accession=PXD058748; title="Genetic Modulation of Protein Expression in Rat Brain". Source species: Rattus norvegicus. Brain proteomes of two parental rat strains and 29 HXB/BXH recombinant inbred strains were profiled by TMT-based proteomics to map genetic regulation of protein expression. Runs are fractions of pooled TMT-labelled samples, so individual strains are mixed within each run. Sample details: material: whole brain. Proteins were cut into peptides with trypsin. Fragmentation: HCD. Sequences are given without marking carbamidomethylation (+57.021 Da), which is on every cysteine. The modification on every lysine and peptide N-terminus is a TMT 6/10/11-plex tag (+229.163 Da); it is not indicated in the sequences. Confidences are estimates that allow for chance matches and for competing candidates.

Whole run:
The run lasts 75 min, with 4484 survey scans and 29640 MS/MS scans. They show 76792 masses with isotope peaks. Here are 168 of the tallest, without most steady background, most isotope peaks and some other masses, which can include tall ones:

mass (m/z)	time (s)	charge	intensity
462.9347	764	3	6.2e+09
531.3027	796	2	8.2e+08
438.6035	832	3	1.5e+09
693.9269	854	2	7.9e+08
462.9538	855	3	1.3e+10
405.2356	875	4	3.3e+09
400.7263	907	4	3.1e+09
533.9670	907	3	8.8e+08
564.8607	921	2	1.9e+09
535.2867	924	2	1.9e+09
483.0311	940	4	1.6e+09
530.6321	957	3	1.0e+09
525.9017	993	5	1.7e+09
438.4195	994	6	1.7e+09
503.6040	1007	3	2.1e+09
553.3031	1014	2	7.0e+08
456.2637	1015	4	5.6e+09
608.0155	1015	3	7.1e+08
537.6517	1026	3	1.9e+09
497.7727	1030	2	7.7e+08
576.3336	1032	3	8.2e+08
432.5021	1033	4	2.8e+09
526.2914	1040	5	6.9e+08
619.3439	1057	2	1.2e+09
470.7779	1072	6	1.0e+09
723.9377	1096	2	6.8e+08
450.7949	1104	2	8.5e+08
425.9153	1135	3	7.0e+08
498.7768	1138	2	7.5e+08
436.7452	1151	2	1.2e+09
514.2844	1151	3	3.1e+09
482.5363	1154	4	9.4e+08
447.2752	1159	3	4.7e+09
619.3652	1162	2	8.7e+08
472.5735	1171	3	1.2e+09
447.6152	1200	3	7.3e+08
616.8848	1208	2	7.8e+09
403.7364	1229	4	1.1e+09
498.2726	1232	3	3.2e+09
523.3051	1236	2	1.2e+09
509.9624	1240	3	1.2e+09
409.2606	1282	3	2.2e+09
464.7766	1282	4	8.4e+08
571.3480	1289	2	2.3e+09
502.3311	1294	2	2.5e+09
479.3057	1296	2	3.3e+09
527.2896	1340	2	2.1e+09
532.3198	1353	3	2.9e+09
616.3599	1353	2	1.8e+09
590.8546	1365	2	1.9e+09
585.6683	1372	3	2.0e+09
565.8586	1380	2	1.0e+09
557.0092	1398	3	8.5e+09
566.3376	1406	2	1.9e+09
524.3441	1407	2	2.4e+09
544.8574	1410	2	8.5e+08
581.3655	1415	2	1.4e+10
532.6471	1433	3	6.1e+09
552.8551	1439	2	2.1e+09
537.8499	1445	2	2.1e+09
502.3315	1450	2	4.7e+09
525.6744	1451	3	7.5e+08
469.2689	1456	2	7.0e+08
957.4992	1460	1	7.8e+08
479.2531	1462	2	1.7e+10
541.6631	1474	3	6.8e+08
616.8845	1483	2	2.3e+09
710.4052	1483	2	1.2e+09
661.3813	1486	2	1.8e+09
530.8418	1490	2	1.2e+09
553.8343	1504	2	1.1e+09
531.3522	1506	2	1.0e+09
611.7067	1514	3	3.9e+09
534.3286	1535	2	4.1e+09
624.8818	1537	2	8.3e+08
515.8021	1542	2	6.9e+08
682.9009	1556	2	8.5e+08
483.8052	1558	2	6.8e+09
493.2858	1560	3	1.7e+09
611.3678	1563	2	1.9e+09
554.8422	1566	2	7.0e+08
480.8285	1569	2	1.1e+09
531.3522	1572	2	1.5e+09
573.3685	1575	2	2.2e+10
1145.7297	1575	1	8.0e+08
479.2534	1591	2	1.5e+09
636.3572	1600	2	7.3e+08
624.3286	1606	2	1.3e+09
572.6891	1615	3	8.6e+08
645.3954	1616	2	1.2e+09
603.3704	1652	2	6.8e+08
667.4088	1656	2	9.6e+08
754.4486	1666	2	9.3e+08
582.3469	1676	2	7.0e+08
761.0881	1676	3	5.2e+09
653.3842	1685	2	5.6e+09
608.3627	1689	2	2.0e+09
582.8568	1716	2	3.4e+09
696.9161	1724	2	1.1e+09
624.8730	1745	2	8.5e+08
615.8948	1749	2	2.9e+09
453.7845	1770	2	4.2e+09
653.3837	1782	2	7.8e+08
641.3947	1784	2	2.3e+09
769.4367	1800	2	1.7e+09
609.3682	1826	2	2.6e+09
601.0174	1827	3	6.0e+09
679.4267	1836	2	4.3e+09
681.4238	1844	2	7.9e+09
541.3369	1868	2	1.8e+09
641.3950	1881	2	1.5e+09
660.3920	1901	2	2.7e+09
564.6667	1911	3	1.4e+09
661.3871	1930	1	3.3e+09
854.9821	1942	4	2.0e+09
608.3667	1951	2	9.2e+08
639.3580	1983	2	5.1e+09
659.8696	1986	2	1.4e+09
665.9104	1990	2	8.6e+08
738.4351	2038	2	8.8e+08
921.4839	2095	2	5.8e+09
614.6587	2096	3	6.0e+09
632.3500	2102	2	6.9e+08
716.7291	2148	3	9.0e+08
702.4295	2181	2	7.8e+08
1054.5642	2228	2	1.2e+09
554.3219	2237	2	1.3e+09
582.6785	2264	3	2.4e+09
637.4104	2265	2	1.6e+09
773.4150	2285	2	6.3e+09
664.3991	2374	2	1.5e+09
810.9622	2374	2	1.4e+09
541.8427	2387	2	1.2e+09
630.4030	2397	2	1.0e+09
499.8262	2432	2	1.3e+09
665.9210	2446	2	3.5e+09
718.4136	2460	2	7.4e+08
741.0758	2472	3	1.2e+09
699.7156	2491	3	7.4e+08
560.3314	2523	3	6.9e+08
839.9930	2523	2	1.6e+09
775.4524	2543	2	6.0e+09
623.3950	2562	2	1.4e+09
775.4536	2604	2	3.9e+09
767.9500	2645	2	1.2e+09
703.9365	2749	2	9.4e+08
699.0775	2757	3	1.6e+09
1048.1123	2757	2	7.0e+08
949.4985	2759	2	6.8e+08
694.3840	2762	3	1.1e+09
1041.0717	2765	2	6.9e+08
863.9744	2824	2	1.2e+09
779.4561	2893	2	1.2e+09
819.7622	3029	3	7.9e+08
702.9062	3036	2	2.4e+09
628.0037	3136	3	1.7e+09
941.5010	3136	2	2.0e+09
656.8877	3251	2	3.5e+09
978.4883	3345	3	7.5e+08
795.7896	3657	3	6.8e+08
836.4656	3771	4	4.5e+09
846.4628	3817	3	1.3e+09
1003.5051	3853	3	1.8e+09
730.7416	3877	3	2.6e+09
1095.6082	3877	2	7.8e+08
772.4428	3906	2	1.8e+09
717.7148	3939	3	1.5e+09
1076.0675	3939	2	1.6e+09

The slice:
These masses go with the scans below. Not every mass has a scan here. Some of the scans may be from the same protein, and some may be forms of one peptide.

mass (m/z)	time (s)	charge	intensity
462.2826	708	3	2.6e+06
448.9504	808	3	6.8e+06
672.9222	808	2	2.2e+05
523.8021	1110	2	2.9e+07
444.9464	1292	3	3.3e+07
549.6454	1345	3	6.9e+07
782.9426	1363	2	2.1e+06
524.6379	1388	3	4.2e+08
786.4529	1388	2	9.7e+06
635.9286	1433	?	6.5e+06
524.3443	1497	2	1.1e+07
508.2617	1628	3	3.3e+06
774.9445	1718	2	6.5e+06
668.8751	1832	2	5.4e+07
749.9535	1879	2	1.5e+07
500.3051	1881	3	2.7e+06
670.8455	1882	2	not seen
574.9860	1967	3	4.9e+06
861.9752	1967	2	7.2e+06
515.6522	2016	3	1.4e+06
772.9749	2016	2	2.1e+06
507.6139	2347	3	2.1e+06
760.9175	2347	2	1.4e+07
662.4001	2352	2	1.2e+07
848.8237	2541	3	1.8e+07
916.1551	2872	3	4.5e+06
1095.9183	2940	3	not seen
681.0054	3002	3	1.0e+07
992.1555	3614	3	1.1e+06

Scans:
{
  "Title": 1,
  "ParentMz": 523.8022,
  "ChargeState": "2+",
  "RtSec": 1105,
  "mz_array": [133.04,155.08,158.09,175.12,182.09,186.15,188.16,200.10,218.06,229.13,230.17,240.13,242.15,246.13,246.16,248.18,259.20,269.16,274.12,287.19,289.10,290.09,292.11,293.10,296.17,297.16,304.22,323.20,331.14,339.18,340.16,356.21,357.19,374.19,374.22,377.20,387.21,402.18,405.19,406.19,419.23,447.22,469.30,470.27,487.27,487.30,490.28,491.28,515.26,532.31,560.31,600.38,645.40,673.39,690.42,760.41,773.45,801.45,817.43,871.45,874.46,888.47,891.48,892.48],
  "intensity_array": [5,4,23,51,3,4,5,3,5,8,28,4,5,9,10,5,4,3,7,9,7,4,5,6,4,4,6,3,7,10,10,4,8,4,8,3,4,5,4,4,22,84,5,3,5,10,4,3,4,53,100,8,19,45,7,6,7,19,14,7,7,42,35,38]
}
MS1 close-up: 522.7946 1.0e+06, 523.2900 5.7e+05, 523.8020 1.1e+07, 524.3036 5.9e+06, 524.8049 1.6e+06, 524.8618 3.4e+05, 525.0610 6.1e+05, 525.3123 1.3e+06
Identified fragments: 175.12 (y1 +R), 246.16 (y2 +A), 374.22 (y3 +Q), 487.30 (y4 +I), 600.38 (y5 +L), 760.41 (y6 +C), 287.19 (b1 +G), 447.22 (b2 +C), 560.31 (b3 +L), 673.39 (b4 +I), 801.45 (b5 +Q), 158.09 (y1-NH3), 229.13 (y2-NH3), 357.19 (y3-NH3), 470.27 (y4-NH3), 259.20 (a1), 419.23 (a2), 532.31 (a3), 645.40 (a4), 773.45 (a5), 200.10 (QA internal), 242.15 (IQ internal), 246.13 (CL-CO internal), 274.12 (CL internal), 387.21 (CLI internal), 515.26 (CLIQ internal), 133.04 (immonium C(cam)), 230.17 (intact tag)
Best candidate: GCLIQAR
Certainty: near certain, 99%
Source protein: C2 calcium-dependent domain containing 5 (C2cd5, A0ABK0LND7)

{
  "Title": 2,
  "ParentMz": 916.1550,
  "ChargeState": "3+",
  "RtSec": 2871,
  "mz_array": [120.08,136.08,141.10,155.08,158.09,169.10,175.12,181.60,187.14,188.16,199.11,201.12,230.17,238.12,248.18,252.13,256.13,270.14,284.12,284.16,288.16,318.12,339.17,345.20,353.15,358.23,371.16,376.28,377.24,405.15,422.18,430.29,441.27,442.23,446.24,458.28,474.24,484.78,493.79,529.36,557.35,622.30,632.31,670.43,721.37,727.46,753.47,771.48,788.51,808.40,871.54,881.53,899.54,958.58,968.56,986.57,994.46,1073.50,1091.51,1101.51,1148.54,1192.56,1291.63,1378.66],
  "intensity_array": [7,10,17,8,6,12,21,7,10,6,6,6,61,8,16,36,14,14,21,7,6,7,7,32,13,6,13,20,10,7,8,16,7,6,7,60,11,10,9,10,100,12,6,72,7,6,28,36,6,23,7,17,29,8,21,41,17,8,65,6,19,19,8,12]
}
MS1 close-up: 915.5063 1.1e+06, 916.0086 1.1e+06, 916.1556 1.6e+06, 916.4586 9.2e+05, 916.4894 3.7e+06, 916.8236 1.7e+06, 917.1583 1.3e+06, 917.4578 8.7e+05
Identified fragments: 175.12 (y1 +R), 422.18 (y3 +SC), 622.30 (y5 +SL), 721.37 (y6 +V), 808.40 (y7 +S), 994.46 (y9 +GE), 1091.51 (y10 +P), 1192.56 (y11 +T), 1291.63 (y12 +V), 1378.66 (y13 +S), 345.20 (b1 +D), 458.28 (b2 +I), 557.35 (b3 +V), 670.43 (b4 +L), 771.48 (b5 +T), 899.54 (b6 +Q), 986.57 (b7 +S), 158.09 (y1-NH3), 318.12 (y2-NH3), 405.15 (y3-NH3), 1073.50 (y10-H2O), 753.47 (b5-H2O), 881.53 (b6-H2O), 968.56 (b7-H2O), 430.29 (a2), 529.36 (a3), 871.54 (a6), 958.58 (a7), 141.10 (PA-CO internal), 155.08 (PG internal), 169.10 (PA internal), 199.11 (TP internal), 201.12 (LS internal), 238.12 (SPA-H2O internal), 252.13 (PAT-H2O internal), 256.13 (SPA internal), 270.14 (PAT internal), 284.12 (PGE internal), 288.16 (SVT internal), 371.16 (PGES internal), 230.17 (intact tag)
Best candidate: DIVLTQSPATLSVTPGESVSLSCR
Certainty: near certain, 99%
Source protein: Ig-like domain-containing protein (ENSRNOG00000067079, A0A8I6AB22)

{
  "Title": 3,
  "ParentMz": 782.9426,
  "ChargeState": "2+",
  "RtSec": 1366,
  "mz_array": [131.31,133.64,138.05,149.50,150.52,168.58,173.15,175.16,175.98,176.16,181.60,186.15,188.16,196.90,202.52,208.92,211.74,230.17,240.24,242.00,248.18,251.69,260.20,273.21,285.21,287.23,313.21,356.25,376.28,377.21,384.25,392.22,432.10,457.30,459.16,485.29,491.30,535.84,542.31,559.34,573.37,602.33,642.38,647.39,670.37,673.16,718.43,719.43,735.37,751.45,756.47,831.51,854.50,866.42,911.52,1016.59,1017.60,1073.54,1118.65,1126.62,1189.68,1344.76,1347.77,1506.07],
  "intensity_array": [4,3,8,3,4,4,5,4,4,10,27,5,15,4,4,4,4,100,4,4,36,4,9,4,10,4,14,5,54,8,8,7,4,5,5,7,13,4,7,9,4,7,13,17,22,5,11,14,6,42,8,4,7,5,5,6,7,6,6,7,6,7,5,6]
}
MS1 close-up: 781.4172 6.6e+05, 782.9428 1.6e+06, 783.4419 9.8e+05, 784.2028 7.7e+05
Identified fragments: 376.28 (y1 +K), 491.30 (y2 +D), 647.39 (y4 +GV), 718.43 (y5 +A), 831.51 (y6 +I), 1016.59 (y8 +GQ), 377.21 (b1 +M[Oxidation]), 384.25 (b2-CH4SO), 485.29 (b3-CH4SO), 542.31 (b4-CH4SO), 670.37 (b5-CH4SO), 854.50 (b7-CH4SO), 911.52 (b8-CH4SO), 230.17 (intact tag), 1017.60 (y8 iso1)
Best candidate: M[Oxidation]ATGQIAGVDK
Certainty: near certain, 99%
Source protein: Echinoderm microtubule-associated protein-like 4 (Eml4, A0A0G2K2Z0)

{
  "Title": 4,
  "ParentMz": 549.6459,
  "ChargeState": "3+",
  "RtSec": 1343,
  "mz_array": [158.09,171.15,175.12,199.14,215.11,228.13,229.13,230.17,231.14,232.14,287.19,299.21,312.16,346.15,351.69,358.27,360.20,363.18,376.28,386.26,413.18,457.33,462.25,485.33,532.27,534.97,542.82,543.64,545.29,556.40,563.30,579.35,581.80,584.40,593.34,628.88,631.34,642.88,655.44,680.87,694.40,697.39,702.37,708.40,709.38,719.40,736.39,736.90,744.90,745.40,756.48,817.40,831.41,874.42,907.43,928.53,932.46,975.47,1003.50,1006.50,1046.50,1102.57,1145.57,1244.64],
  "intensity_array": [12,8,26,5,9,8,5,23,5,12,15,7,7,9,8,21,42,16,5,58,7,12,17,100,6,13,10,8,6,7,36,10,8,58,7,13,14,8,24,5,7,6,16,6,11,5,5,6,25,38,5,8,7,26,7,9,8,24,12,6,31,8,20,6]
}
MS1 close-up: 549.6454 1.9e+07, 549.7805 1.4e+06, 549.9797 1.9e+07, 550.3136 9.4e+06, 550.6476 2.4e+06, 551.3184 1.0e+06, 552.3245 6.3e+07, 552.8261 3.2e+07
Identified fragments: 175.12 (y1 +R), 232.14 (y2 +G), 363.18 (y3 +M), 462.25 (y4 +V), 563.30 (y5 +T), 719.40 (y6 +R), 360.20 (y6²⁺), 532.27 (y10²⁺), 581.80 (y11²⁺ +V), 631.34 (y12²⁺ +V), 680.87 (y13²⁺ +V), 287.19 (b1 +G), 386.26 (b2 +V), 485.33 (b3 +V), 584.40 (b4 +V), 655.44 (b5 +A), 756.48 (b6 +T), 928.53 (b8 +GD), 542.82 (b9²⁺ +R), 593.34 (b10²⁺ +T), 642.88 (b11²⁺ +V), 708.40 (b12²⁺ +M), 736.90 (b13²⁺ +G), 158.09 (y1-NH3), 215.11 (y2-NH3), 346.15 (y3-NH3), 545.29 (y5-H2O), 702.37 (y6-NH3), 351.69 (y6-NH3²⁺), 817.40 (y7-NH3), 874.42 (y8-NH3), 975.47 (y9-NH3), 1046.50 (y10-NH3), 1145.57 (y11-NH3), 1244.64 (y12-NH3), 358.27 (a2), 457.33 (a3), 556.40 (a4), 543.64 (precursor-H2O³⁺), 171.15 (VV-CO internal), 199.14 (VV internal), 230.17 (intact tag)
Best candidate: GVVVATGDRTVMGR
Certainty: near certain, 99%
Source protein: Sodium/potassium-transporting ATPase subunit alpha-3 (Atp1a3, P06687)

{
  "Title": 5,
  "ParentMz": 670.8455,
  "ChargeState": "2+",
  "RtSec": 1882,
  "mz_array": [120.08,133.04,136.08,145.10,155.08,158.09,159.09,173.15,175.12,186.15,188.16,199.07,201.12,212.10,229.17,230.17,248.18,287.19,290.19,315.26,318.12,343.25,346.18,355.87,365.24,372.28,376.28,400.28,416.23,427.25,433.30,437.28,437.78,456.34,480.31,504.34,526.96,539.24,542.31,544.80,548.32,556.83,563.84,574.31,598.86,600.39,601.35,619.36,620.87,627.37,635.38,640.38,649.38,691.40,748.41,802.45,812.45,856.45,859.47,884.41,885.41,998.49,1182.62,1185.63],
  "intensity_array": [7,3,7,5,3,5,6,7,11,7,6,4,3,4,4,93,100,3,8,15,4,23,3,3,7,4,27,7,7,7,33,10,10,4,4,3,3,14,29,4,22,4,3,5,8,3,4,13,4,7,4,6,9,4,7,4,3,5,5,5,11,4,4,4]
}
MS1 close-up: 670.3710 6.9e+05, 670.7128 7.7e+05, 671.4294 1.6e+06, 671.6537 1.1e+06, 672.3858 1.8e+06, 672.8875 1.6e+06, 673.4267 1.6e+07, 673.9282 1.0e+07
Identified fragments: 175.12 (y1 +R), 539.24 (y4 +GFC), 287.19 (b1 +G), 400.28 (b2 +L), 600.39 (b4 +IS), 802.45 (b6 +SD), 859.47 (b7 +G), 158.09 (y1-NH3), 318.12 (y2-NH3), 372.28 (a2), 120.08 (immonium F), 133.04 (immonium C(cam)), 230.17 (intact tag)
Best candidate: GLISSDGFCR
Certainty: very likely, 90%
Source protein: 1-phosphatidylinositol 4,5-bisphosphate phosphodiesterase beta-4 (Plcb4, Q9QW07)

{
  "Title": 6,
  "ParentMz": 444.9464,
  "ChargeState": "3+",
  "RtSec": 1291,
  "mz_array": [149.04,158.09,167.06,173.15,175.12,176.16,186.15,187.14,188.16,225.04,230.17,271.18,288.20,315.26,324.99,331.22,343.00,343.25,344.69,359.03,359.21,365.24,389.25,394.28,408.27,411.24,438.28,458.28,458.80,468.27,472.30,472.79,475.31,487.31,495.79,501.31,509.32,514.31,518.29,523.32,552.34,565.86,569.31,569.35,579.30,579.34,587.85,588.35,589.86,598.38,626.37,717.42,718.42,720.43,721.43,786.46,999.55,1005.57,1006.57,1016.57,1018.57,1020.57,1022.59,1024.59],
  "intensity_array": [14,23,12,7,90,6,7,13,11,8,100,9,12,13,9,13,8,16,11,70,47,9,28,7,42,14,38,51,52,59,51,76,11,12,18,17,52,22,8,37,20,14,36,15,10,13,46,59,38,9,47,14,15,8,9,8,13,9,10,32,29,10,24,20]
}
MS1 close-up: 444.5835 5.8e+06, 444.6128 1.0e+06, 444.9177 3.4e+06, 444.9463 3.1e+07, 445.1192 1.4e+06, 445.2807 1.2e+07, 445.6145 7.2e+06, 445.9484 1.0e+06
Identified fragments: 175.12 (y1 +R), 288.20 (y2 +L), 389.25 (y3 +T), 518.29 (y4 +E), 438.28 (y5²⁺ +K), 495.79 (y6²⁺ +D), 343.25 (b1 +L), 458.28 (b2 +D), 408.27 (b3²⁺ +K), 472.79 (b4²⁺ +E), 523.32 (b5²⁺ +T), 158.09 (y1-NH3), 271.18 (y2-NH3), 514.31 (b5-H2O²⁺), 315.26 (a1), 588.35 (KET internal), 230.17 (intact tag)
Best candidate: LDKETLR
Certainty: very likely, 95%
Source protein: Threonine synthase-like 2 (Thnsl2, Q5M7T9)

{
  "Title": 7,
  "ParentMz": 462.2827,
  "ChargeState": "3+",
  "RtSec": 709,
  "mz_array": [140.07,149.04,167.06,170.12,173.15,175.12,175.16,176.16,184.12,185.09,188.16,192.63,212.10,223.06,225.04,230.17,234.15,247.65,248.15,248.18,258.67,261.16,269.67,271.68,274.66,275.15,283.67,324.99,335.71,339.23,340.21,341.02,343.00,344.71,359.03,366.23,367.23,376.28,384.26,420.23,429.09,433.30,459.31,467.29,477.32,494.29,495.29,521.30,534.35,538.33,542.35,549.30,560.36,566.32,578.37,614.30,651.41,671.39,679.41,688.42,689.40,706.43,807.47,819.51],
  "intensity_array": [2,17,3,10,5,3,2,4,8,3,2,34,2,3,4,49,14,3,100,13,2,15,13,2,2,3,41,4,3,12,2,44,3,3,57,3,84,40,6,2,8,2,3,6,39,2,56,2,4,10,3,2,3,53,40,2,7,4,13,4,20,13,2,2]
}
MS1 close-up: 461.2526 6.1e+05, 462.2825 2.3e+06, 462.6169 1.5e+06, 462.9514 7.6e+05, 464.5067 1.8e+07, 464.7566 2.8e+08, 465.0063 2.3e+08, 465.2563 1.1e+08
Identified fragments: 376.28 (y1 +K), 477.32 (y2 +T), 578.37 (y3 +T), 706.43 (y4 +Q), 819.51 (y5 +L), 367.23 (b1 +H), 184.12 (b1²⁺), 495.29 (b2 +Q), 248.15 (b2²⁺), 566.32 (b3 +A), 283.67 (b3²⁺), 679.41 (b4 +L), 340.21 (b4²⁺), 807.47 (b5 +Q), 459.31 (y2-H2O), 560.36 (y3-H2O), 688.42 (y4-H2O), 689.40 (y4-NH3), 344.71 (y4-H2O²⁺), 549.30 (b3-NH3), 274.66 (b3-H2O²⁺), 275.15 (b3-NH3²⁺), 339.23 (a1), 467.29 (a2), 538.33 (a3), 651.41 (a4), 230.17 (intact tag)
Best candidate: HQALQTTK
Certainty: near certain, 99%
Source protein: C2 calcium-dependent domain containing 5 (C2cd5, A0ABK0LND7)

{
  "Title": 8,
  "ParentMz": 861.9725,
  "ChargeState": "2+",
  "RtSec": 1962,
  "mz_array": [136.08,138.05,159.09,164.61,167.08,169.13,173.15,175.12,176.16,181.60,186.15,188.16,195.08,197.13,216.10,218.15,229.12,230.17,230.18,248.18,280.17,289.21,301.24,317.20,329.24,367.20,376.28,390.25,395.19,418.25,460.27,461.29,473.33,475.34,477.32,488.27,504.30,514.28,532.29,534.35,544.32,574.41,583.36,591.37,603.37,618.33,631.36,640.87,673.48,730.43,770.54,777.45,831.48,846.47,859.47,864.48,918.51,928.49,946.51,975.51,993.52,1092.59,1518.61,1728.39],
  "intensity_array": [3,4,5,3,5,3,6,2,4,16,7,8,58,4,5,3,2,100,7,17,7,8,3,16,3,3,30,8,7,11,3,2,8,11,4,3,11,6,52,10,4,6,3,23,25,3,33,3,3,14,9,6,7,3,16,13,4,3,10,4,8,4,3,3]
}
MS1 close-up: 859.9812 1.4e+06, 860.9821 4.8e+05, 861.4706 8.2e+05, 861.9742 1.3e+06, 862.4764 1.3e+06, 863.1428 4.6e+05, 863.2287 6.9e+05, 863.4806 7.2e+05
Identified fragments: 376.28 (y1 +K), 477.32 (y2 +T), 534.35 (y3 +G), 591.37 (y4 +G), 777.45 (y5 +W), 864.48 (y6 +S), 993.52 (y7 +E), 1092.59 (y8 +V), 317.20 (b1 +S), 418.25 (b2 +T), 532.29 (b3 +N), 631.36 (b4 +V), 730.43 (b5 +V), 859.47 (b6 +E), 946.51 (b7 +S), 846.47 (y6-H2O), 975.51 (y7-H2O), 514.28 (b3-H2O), 928.49 (b7-H2O), 289.21 (a1), 390.25 (a2), 504.30 (a3), 603.37 (a4), 831.48 (a6), 918.51 (a7), 216.10 (TN internal), 229.12 (VE internal), 159.09 (immonium W), 230.17 (intact tag)
Best candidate: STNVVESWGGTK
Certainty: near certain, 99%
Source protein: Similar to RIKEN cDNA 9330182L06 (Predicted), isoform CRA_a (Elapor2, A6K224)

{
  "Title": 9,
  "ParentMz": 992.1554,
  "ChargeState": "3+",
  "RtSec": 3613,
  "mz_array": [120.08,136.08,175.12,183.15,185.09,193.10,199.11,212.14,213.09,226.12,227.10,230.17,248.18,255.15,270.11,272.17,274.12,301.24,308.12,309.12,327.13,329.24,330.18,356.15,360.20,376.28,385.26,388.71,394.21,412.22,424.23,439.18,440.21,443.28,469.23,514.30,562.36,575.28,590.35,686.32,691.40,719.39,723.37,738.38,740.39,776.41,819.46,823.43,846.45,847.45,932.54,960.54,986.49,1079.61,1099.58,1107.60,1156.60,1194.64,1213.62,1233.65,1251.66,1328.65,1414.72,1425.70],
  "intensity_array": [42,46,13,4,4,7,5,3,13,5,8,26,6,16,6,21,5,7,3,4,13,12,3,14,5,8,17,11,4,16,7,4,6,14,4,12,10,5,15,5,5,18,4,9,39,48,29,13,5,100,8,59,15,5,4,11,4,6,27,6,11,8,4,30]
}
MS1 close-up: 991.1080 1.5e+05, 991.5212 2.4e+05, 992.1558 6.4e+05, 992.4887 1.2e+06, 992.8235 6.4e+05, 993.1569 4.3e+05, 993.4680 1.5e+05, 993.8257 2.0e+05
Identified fragments: 175.12 (y1 +R), 272.17 (y2 +P), 385.26 (y3 +L), 514.30 (y4 +E), 740.39 (y6 +PE), 329.24 (b1 +V), 443.28 (b2 +N), 590.35 (b3 +F), 719.39 (b4 +E), 776.41 (b5 +G), 847.45 (b6 +A), 960.54 (b7 +L), 1107.60 (b8 +F), 1194.64 (b9 +S), 1251.66 (b10 +G), 1414.72 (b11 +Y), 255.15 (y2-NH3), 723.37 (y6-NH3), 823.43 (y7-CH4SO), 986.49 (y8-CH4SO), 1099.58 (y9-CH4SO), 1156.60 (y10-CH4SO), 1213.62 (y11-CH4SO), 1328.65 (y12-CH4SO), 1425.70 (y13-CH4SO), 1233.65 (b10-H2O), 301.24 (a1), 562.36 (a3), 691.40 (a4), 819.46 (a6), 932.54 (a7), 1079.61 (a8), 185.09 (PD-CO internal), 199.11 (PE-CO internal), 213.09 (PD internal), 227.10 (PE internal), 270.11 (PDG internal), 308.12 (SGY internal), 327.13 (PDGG internal), 356.15 (PEE internal), 440.21 (PDGGL internal), 469.23 (PEEL internal), 120.08 (immonium F), 136.08 (immonium Y), 230.17 (intact tag)
Best candidate: VNFEGALFSGYAPDGGLYM[Oxidation]PEELPR
Certainty: near certain, 99%
Source protein: Threonine synthase-like 2 (Thnsl2, Q5M7T9)

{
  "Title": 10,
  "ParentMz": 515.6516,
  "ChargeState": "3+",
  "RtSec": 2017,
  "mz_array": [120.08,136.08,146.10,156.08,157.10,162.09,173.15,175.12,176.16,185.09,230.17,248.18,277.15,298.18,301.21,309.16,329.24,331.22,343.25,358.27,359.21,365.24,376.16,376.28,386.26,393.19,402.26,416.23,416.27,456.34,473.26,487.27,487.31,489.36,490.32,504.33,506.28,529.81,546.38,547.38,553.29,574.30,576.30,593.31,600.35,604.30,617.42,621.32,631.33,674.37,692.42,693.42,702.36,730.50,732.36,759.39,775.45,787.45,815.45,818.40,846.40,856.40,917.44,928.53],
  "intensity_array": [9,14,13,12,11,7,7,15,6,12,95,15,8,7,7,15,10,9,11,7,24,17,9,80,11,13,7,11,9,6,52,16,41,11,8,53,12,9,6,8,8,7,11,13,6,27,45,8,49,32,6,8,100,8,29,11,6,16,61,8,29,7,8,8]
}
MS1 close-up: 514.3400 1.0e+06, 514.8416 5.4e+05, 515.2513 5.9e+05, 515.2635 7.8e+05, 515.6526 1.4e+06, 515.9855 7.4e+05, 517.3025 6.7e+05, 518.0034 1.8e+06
Identified fragments: 376.28 (y1 +K), 504.33 (y2 +Q), 617.42 (y3 +L), 730.50 (y4 +I), 359.21 (b1 +E), 416.23 (b2 +G), 473.26 (b3 +G), 574.30 (b4 +T), 631.33 (b5 +G), 702.36 (b6 +A), 815.45 (b7 +L), 928.53 (b8 +I), 358.27 (y1-H2O), 487.31 (y2-NH3), 331.22 (a1), 674.37 (a6), 787.45 (a7), 230.17 (intact tag)
Best candidate: EGGTGALILQK
Certainty: near certain, 99%
Source protein: ST14 transmembrane serine protease matriptase (St14, A0A8I6ARC9)

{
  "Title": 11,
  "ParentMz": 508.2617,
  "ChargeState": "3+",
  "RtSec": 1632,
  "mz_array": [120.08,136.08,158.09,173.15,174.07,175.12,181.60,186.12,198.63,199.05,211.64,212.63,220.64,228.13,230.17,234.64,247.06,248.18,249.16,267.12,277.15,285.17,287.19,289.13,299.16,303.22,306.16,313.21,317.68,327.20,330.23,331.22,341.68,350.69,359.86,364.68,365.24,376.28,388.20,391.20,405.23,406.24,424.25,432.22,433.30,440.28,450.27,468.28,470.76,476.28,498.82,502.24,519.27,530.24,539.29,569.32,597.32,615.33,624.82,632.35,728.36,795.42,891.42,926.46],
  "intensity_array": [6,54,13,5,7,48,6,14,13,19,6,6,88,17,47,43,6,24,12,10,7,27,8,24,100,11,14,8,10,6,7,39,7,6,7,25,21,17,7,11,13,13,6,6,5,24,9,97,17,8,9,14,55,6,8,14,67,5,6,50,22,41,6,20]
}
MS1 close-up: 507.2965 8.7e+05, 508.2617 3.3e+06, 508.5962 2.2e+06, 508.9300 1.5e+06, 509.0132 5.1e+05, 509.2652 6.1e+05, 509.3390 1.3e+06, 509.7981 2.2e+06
Identified fragments: 175.12 (y1 +R), 306.16 (y2 +M), 405.23 (y3 +V), 519.27 (y4 +N), 632.35 (y5 +L), 795.42 (y6 +Y), 926.46 (y7 +M), 331.22 (b1 +T), 468.28 (b2 +H), 234.64 (b2²⁺), 597.32 (b3 +E), 299.16 (b3²⁺), 728.36 (b4 +M), 364.68 (b4²⁺), 891.42 (b5 +Y), 158.09 (y1-NH3), 289.13 (y2-NH3), 388.20 (y3-NH3), 502.24 (y4-NH3), 615.33 (y5-NH3), 450.27 (b2-H2O), 303.22 (a1), 440.28 (a2), 569.32 (a3), 228.13 (LN internal), 249.16 (YL-CO internal), 277.15 (YL internal), 327.20 (LNV internal), 391.20 (YLN internal), 136.08 (immonium Y), 230.17 (intact tag)
Best candidate: THEMYLNVMR
Certainty: near certain, 99%
Source protein: Phosphatidylinositol 3-kinase catalytic subunit type 3 (Pik3c3, O88763)

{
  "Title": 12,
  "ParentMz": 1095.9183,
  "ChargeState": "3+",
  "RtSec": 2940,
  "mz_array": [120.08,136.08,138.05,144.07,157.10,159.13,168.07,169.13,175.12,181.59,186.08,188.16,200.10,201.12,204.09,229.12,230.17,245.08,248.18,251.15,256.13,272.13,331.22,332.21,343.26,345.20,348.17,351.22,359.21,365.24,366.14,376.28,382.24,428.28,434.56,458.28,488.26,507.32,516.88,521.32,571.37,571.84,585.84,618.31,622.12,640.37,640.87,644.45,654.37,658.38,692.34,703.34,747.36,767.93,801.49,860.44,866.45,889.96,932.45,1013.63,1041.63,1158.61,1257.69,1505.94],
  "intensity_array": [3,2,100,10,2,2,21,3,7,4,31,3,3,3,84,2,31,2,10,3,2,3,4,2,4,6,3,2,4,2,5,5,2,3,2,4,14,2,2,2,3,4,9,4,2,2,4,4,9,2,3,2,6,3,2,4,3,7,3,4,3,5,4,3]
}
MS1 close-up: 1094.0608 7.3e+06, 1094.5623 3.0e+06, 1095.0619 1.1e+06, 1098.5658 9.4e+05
Identified fragments: 175.12 (y1 +R), 488.26 (y4 +AQN), 932.45 (y8), 1158.61 (y10 +LI), 1257.69 (y11 +V), 644.45 (b2 +GK), 428.28 (b4²⁺ +PN), 1041.63 (b5 +W), 521.32 (b5²⁺), 585.84 (b6²⁺ +E), 654.37 (b7²⁺ +H), 767.93 (b9²⁺ +LN), 889.96 (b11²⁺ +ED), 272.13 (y2-NH3), 1013.63 (a5), 230.17 (intact tag)
Best candidate: GKPNWEHLNEDLHVLITVEDAQNR
Certainty: very likely, 90%
Source protein: KH domain-containing RNA-binding protein QKI (Qki, Q91XU1)

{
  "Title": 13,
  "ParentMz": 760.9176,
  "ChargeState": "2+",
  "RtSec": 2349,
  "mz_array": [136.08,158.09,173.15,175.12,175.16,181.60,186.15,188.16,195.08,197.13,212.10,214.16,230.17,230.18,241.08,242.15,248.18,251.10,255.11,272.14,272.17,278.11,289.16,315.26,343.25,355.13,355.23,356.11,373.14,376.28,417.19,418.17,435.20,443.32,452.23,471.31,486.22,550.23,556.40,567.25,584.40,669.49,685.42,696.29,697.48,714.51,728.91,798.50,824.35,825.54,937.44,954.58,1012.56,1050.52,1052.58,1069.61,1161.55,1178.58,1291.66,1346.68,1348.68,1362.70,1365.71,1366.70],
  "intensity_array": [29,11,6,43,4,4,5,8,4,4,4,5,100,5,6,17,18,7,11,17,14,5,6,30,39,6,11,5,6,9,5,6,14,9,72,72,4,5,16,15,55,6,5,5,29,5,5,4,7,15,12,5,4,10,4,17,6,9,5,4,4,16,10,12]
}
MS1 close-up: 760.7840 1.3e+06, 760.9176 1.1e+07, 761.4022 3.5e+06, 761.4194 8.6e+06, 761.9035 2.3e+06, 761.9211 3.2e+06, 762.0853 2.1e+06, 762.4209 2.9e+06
Identified fragments: 175.12 (y1 +R), 289.16 (y2 +N), 452.23 (y3 +Y), 567.25 (y4 +D), 696.29 (y5 +E), 824.35 (y6 +Q), 937.44 (y7 +L), 1050.52 (y8 +L), 1178.58 (y9 +Q), 343.25 (b1 +L), 471.31 (b2 +Q), 584.40 (b3 +L), 697.48 (b4 +L), 825.54 (b5 +Q), 954.58 (b6 +E), 1069.61 (b7 +D), 158.09 (y1-NH3), 272.14 (y2-NH3), 435.20 (y3-NH3), 550.23 (y4-NH3), 1161.55 (y9-NH3), 1052.58 (b7-NH3), 315.26 (a1), 443.32 (a2), 556.40 (a3), 669.49 (a4), 214.16 (QL-CO internal), 242.15 (QL internal), 278.11 (YN internal), 355.13 (QED-H2O internal), 355.23 (QLL internal), 373.14 (QED internal), 486.22 (LQED internal), 136.08 (immonium Y), 230.17 (intact tag)
Best candidate: LQLLQEDYNR
Certainty: near certain, 99%
Source protein: Rho guanine nucleotide exchange factor 12 (Arhgef12, Q5BMA6)

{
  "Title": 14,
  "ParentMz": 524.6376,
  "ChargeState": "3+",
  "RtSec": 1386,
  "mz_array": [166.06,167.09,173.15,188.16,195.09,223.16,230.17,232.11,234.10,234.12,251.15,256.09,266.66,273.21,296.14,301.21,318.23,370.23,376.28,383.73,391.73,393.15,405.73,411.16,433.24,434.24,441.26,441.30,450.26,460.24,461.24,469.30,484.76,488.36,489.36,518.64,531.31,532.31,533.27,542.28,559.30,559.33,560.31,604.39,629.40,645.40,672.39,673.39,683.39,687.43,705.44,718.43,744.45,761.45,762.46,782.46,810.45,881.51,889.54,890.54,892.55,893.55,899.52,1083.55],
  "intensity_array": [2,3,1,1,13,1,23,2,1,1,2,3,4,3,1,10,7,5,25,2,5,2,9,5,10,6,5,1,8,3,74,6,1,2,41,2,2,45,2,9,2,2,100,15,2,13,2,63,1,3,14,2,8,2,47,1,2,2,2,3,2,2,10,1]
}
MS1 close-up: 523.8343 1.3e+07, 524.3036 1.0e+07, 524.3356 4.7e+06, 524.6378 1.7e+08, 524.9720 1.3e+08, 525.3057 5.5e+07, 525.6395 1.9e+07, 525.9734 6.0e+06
Identified fragments: 376.28 (y1 +K), 489.36 (y2 +L), 604.39 (y3 +D), 705.44 (y4 +T), 762.46 (y5 +G), 899.52 (y6 +H), 450.26 (y6²⁺), 301.21 (b1 +A), 461.24 (b2 +C), 560.31 (b3 +V), 673.39 (b4 +I), 810.45 (b5 +H), 405.73 (b5²⁺), 434.24 (b6²⁺ +G), 484.76 (b7²⁺ +T), 1083.55 (b8 +D), 542.28 (b8²⁺), 687.43 (y4-H2O), 744.45 (y5-H2O), 881.51 (y6-H2O), 441.26 (y6-H2O²⁺), 533.27 (b8-H2O²⁺), 273.21 (a1), 433.24 (a2), 532.31 (a3), 645.40 (a4), 782.46 (a5), 518.64 (precursor-H2O³⁺), 167.09 (HG-CO internal), 195.09 (HG internal), 223.16 (IH-CO internal), 251.15 (IH internal), 296.14 (HGT internal), 411.16 (HGTD internal), 230.17 (intact tag)
Best candidate: ACVIHGTDLK
Certainty: near certain, 99%
Source protein: Sodium/potassium-transporting ATPase subunit alpha-3 (Atp1a3, P06687)

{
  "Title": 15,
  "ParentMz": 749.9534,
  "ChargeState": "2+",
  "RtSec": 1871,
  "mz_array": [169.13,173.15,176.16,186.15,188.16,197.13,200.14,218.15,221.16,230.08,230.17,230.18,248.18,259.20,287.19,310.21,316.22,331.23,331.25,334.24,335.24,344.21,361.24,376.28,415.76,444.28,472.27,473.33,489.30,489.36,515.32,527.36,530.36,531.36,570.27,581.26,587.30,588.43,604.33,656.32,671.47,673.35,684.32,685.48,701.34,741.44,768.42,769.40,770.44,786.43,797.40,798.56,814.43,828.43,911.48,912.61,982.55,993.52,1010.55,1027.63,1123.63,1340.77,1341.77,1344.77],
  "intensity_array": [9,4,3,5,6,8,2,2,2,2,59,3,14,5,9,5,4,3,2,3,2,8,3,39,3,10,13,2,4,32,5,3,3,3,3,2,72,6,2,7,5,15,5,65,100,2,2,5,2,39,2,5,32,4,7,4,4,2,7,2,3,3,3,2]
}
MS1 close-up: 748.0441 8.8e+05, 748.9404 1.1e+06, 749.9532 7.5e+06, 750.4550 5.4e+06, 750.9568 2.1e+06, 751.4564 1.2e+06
Identified fragments: 376.28 (y1 +K), 489.36 (y2 +L), 588.43 (y3 +V), 685.48 (y4 +P), 798.56 (y5 +I), 912.61 (y6 +N), 1027.63 (y7 +D), 287.19 (b1 +G), 344.21 (b2 +G), 472.27 (b3 +Q), 587.30 (b4 +D), 701.34 (b5 +N), 814.43 (b6 +I), 911.48 (b7 +P), 1010.55 (b8 +V), 1123.63 (b9 +L), 570.27 (b4-NH3), 684.32 (b5-NH3), 797.40 (b6-NH3), 993.52 (b8-NH3), 259.20 (a1), 316.22 (a2), 444.28 (a3), 673.35 (a5), 786.43 (a6), 982.55 (a8), 741.44 (precursor-NH3²⁺), 169.13 (PV-CO internal), 197.13 (PV internal), 230.08 (DN internal), 310.21 (IPV internal), 230.17 (intact tag)
Best candidate: GGQDNIPVLK
Certainty: near certain, 99%
Source protein: Sodium/potassium-transporting ATPase subunit alpha-3 (Atp1a3, P06687)

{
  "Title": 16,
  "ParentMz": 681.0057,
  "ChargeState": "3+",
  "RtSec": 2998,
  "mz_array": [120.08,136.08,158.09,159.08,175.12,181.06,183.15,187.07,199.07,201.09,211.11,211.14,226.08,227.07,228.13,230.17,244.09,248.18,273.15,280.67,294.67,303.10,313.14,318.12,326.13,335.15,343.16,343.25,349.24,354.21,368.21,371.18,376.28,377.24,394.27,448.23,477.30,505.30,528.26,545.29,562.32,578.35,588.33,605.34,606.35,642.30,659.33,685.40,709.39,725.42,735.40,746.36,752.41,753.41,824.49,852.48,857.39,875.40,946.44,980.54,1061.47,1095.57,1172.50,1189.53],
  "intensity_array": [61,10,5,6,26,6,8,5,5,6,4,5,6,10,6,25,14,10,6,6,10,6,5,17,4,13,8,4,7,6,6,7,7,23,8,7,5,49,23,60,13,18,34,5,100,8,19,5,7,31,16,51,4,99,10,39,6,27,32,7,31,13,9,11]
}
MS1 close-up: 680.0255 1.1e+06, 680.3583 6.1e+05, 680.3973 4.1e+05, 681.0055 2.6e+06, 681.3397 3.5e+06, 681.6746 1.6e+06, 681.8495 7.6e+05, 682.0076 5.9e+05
Identified fragments: 175.12 (y1 +R), 335.15 (y2 +C), 448.23 (y3 +L), 545.29 (y4 +P), 273.15 (y4²⁺), 659.33 (y5 +N), 746.36 (y6 +S), 875.40 (y7 +E), 946.44 (y8 +A), 1061.47 (y9 +D), 1189.53 (y10 +Q), 377.24 (b1 +F), 505.30 (b2 +Q), 606.35 (b3 +T), 753.41 (b4 +F), 852.48 (b5 +V), 980.54 (b6 +Q), 1095.57 (b7 +D), 158.09 (y1-NH3), 318.12 (y2-NH3), 528.26 (y4-NH3), 642.30 (y5-NH3), 857.39 (y7-H2O), 1172.50 (y10-NH3), 588.33 (b3-H2O), 735.40 (b4-H2O), 349.24 (a1), 477.30 (a2), 578.35 (a3), 725.42 (a4), 824.49 (a5), 159.08 (DA-CO internal), 183.15 (PL-CO internal), 187.07 (DA internal), 201.09 (AE internal), 211.14 (PL internal), 228.13 (VQ internal), 244.09 (QD internal), 343.16 (VQD internal), 371.18 (PLC internal), 120.08 (immonium F), 230.17 (intact tag)
Best candidate: FQTFVQDAESNPLCR
Certainty: near certain, 99%
Source protein: Rho guanine nucleotide exchange factor 12 (Arhgef12, Q5BMA6)

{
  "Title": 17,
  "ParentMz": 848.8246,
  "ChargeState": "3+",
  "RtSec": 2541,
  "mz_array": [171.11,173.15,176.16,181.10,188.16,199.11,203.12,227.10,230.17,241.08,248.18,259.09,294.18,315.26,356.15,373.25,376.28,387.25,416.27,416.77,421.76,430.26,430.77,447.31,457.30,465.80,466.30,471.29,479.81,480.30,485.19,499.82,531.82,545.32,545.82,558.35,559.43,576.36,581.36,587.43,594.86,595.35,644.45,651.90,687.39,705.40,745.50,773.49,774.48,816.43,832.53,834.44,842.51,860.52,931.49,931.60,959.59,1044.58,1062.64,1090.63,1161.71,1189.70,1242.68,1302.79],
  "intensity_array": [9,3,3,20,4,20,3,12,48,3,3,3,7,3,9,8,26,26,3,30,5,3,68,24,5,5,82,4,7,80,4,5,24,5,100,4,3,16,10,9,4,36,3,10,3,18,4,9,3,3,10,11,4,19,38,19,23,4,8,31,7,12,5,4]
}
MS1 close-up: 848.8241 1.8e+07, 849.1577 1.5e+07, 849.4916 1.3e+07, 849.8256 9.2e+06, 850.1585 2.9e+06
Identified fragments: 376.28 (y1 +K), 447.31 (y2 +A), 576.36 (y3 +E), 705.40 (y4 +E), 834.44 (y5 +E), 931.49 (y6 +P), 1044.58 (y7 +L), 1242.68 (y9 +PT), 587.43 (b1 +K), 644.45 (b2 +G), 773.49 (b3 +E), 387.25 (b3²⁺), 860.52 (b4 +S), 430.77 (b4²⁺), 959.59 (b5 +V), 480.30 (b5²⁺), 1090.63 (b6 +M), 545.82 (b6²⁺), 1189.70 (b7 +V), 595.35 (b7²⁺), 1302.79 (b8 +L), 651.90 (b8²⁺), 558.35 (y3-H2O), 687.39 (y4-H2O), 816.43 (y5-H2O), 842.51 (b4-H2O), 421.76 (b4-H2O²⁺), 471.29 (b5-H2O²⁺), 559.43 (a1), 745.50 (a3), 832.53 (a4), 931.60 (a5), 1062.64 (a6), 1161.71 (a7), 171.11 (PT-CO internal), 181.10 (PT-H2O internal), 199.11 (PT internal), 227.10 (PE internal), 241.08 (EE-H2O internal), 259.09 (EE internal), 356.15 (PEE internal), 485.19 (PEEE internal), 230.17 (intact tag)
Best candidate: KGESVMVLPTLPEEEAK
Certainty: near certain, 99%
Source protein: Peroxiredoxin-6 (Prdx6, O35244)

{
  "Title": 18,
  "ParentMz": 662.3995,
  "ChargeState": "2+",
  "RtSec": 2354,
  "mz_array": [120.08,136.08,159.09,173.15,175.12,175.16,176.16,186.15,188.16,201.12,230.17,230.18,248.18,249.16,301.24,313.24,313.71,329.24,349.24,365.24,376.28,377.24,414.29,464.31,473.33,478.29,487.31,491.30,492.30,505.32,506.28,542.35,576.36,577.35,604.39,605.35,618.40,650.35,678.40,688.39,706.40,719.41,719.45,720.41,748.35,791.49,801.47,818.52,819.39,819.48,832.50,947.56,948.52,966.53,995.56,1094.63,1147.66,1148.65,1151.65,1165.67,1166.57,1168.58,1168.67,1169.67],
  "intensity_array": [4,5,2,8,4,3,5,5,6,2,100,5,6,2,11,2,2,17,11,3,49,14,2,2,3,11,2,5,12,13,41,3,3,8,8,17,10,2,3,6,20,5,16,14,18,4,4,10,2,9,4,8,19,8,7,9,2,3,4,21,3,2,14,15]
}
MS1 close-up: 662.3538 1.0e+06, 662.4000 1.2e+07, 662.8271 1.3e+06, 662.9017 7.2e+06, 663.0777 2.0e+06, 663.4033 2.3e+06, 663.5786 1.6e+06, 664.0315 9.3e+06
Identified fragments: 376.28 (y1 +K), 505.32 (y2 +E), 618.40 (y3 +L), 719.45 (y4 +T), 818.52 (y5 +V), 947.56 (y6 +E), 377.24 (b1 +F), 506.28 (b2 +E), 605.35 (b3 +V), 706.40 (b4 +T), 819.48 (b5 +L), 948.52 (b6 +E), 487.31 (y2-H2O), 688.39 (b4-H2O), 801.47 (b5-H2O), 349.24 (a1), 478.29 (a2), 577.35 (a3), 678.40 (a4), 791.49 (a5), 201.12 (VT internal), 120.08 (immonium F), 230.17 (intact tag)
Best candidate: FEVTLEK
Certainty: near certain, 99%
Source protein: VPS39 subunit of HOPS complex (Vps39, A0A0G2KA50)

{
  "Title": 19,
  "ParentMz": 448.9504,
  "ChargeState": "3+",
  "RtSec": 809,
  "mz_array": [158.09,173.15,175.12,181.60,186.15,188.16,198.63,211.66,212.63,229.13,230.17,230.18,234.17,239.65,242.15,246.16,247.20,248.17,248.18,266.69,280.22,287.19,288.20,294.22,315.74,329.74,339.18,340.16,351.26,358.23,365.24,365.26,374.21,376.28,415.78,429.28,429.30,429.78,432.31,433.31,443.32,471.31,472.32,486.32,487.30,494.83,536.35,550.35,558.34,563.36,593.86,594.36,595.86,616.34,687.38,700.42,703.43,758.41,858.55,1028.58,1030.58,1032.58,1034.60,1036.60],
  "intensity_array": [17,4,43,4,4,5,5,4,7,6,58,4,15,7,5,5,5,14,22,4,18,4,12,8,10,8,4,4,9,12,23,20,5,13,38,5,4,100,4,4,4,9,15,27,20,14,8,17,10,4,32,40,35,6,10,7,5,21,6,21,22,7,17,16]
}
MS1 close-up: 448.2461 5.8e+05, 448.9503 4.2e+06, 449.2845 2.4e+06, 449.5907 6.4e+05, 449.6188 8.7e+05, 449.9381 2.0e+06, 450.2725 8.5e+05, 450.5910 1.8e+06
Identified fragments: 175.12 (y1 +R), 246.16 (y2 +A), 374.21 (y3 +Q), 487.30 (y4 +L), 616.34 (y5 +E), 687.38 (y6 +A), 758.41 (y7 +A), 294.22 (b1²⁺ +K), 329.74 (b2²⁺ +A), 365.26 (b3²⁺ +A), 858.55 (b4 +E), 429.78 (b4²⁺), 486.32 (b5²⁺ +L), 550.35 (b6²⁺ +Q), 158.09 (y1-NH3), 229.13 (y2-NH3), 230.17 (intact tag)
Best candidate: KAAELQAR
Certainty: near certain, 99%
Source protein: U4/U6 small nuclear ribonucleoprotein Prp3 (Prpf3, A0A8I6GK69)

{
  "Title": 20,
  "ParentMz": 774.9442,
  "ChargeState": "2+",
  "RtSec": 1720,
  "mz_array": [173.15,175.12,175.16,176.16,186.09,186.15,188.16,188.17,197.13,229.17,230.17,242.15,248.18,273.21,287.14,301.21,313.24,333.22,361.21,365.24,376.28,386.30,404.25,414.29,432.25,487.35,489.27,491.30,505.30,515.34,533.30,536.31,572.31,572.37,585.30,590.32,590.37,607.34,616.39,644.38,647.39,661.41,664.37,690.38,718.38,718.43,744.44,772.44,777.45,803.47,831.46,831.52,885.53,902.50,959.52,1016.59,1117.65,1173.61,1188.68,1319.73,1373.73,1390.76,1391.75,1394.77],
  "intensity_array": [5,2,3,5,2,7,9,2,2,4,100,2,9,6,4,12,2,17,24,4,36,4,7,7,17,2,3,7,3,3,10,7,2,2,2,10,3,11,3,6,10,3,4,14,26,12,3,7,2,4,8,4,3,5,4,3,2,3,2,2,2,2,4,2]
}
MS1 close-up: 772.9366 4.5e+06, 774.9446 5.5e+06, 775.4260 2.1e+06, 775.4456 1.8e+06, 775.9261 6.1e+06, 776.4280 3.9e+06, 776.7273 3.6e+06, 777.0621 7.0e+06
Compared with scan 3, the neutral mass is about 16.00 Da lighter. Shared peaks include scan 3's y1, y2, y4, y5, y6 and y8. Shifted by that mass: that scan's b1 to 361.21.
Identified fragments: 376.28 (y1 +K), 491.30 (y2 +D), 590.37 (y3 +V), 647.39 (y4 +G), 718.43 (y5 +A), 831.52 (y6 +I), 1016.59 (y8 +GQ), 1117.65 (y9 +T), 1188.68 (y10 +A), 361.21 (b1 +M), 432.25 (b2 +A), 533.30 (b3 +T), 590.32 (b4 +G), 718.38 (b5 +Q), 831.46 (b6 +I), 902.50 (b7 +A), 959.52 (b8 +G), 1173.61 (b10 +VD), 572.37 (y3-H2O), 572.31 (b4-H2O), 333.22 (a1), 404.25 (a2), 505.30 (a3), 690.38 (a5), 803.47 (a6), 186.09 (GQ internal), 242.15 (QI internal), 287.14 (TGQ internal), 230.17 (intact tag)
Best candidate: MATGQIAGVDK
Certainty: near certain, 99%
Source protein: Echinoderm microtubule-associated protein-like 4 (Eml4, A0A0G2K2Z0)

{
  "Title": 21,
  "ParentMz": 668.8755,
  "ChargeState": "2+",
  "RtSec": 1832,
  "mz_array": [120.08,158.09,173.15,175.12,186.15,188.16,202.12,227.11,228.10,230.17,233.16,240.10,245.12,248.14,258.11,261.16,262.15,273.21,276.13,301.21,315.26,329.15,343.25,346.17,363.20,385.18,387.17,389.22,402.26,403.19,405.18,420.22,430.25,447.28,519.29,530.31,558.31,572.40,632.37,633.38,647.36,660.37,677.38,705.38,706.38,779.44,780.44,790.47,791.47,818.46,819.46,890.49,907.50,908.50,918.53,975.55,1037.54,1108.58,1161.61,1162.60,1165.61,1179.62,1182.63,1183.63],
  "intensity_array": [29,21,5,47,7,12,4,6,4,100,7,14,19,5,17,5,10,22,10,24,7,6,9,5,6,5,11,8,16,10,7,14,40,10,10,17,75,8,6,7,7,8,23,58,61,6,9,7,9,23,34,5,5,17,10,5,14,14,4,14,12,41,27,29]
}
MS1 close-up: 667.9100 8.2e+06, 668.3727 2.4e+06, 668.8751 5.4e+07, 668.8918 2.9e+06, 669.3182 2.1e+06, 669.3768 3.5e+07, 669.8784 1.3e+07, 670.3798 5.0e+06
Identified fragments: 175.12 (y1 +R), 262.15 (y2 +S), 363.20 (y3 +T), 420.22 (y4 +G), 519.29 (y5 +V), 632.37 (y6 +L), 779.44 (y7 +F), 907.50 (y8 +Q), 301.21 (b1 +A), 430.25 (b2 +E), 558.31 (b3 +Q), 705.38 (b4 +F), 818.46 (b5 +L), 158.09 (y1-NH3), 245.12 (y2-NH3), 346.17 (y3-NH3), 403.19 (y4-NH3), 273.21 (a1), 402.26 (a2), 530.31 (a3), 677.38 (a4), 790.47 (a5), 233.16 (FL-CO internal), 240.10 (EQ-H2O internal), 248.14 (QF-CO internal), 258.11 (EQ internal), 261.16 (FL internal), 276.13 (QF internal), 387.17 (EQF-H2O internal), 389.22 (QFL internal), 405.18 (EQF internal), 120.08 (immonium F), 230.17 (intact tag)
Best candidate: AEQFLVGTSR
Certainty: near certain, 99%
Source protein: Echinoderm microtubule-associated protein-like 4 (Eml4, A0A0G2K2Z0)

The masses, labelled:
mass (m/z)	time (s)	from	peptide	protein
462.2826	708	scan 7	HQALQTTK	C2cd5
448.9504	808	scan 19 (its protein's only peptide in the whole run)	KAAELQAR	Prpf3 (rests on one peptide)
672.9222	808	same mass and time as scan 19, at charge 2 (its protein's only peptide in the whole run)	KAAELQAR	Prpf3 (rests on one peptide)
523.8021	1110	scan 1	GCLIQAR	C2cd5
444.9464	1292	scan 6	LDKETLR	Thnsl2
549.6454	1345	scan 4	GVVVATGDRTVMGR	Atp1a3
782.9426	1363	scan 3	M[Oxidation]ATGQIAGVDK	Eml4
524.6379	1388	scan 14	ACVIHGTDLK	Atp1a3
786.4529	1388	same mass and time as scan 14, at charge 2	ACVIHGTDLK	Atp1a3
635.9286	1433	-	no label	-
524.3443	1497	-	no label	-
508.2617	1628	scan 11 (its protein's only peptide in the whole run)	THEMYLNVMR	Pik3c3 (rests on one peptide)
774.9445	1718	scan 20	MATGQIAGVDK	Eml4
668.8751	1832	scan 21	AEQFLVGTSR	Eml4
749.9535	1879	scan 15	GGQDNIPVLK	Atp1a3
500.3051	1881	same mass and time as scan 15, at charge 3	GGQDNIPVLK	Atp1a3
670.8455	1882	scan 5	GLISSDGFCR	Plcb4
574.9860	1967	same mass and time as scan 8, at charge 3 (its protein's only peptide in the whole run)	STNVVESWGGTK	Elapor2 (rests on one peptide)
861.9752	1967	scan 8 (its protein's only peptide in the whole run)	STNVVESWGGTK	Elapor2 (rests on one peptide)
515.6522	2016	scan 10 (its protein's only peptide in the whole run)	EGGTGALILQK	St14 (rests on one peptide)
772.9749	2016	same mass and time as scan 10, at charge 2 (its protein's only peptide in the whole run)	EGGTGALILQK	St14 (rests on one peptide)
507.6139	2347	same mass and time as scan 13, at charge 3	LQLLQEDYNR	Arhgef12
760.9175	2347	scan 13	LQLLQEDYNR	Arhgef12
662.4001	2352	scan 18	FEVTLEK	Vps39
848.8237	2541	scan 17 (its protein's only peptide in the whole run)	KGESVMVLPTLPEEEAK	Prdx6 (rests on one peptide)
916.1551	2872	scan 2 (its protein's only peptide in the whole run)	DIVLTQSPATLSVTPGESVSLSCR	Ig-like domain-containing protein (A0A8I6AB22) (rests on one peptide)
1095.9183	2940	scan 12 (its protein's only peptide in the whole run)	GKPNWEHLNEDLHVLITVEDAQNR	Qki (rests on one peptide)
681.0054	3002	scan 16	FQTFVQDAESNPLCR	Arhgef12
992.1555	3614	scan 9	VNFEGALFSGYAPDGGLYM[Oxidation]PEELPR	Thnsl2

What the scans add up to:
- Scans 1 and 7: 2 peptides of C2 calcium-dependent domain containing 5 (C2cd5, A0ABK0LND7). These scans cover residues 573-579 and 861-868 of its 1111 residues.
- Scans 3, 20 and 21: 2 peptides of Echinoderm microtubule-associated protein-like 4 (Eml4, A0A0G2K2Z0). These scans cover residues 335-345 and 574-583 of its 979 residues.
- Scans 4, 14 and 15: 3 peptides of Sodium/potassium-transporting ATPase subunit alpha-3 (Atp1a3, P06687). These scans cover residues 246-259, 425-434 and 652-661 of its 1013 residues.
- Scans 6 and 9: 2 peptides of Threonine synthase-like 2 (Thnsl2, Q5M7T9). These scans cover residues 13-44 of its 485 residues.
- Scans 13 and 16: 2 peptides of Rho guanine nucleotide exchange factor 12 (Arhgef12, Q5BMA6). These scans cover residues 220-229 and 908-922 of its 1546 residues.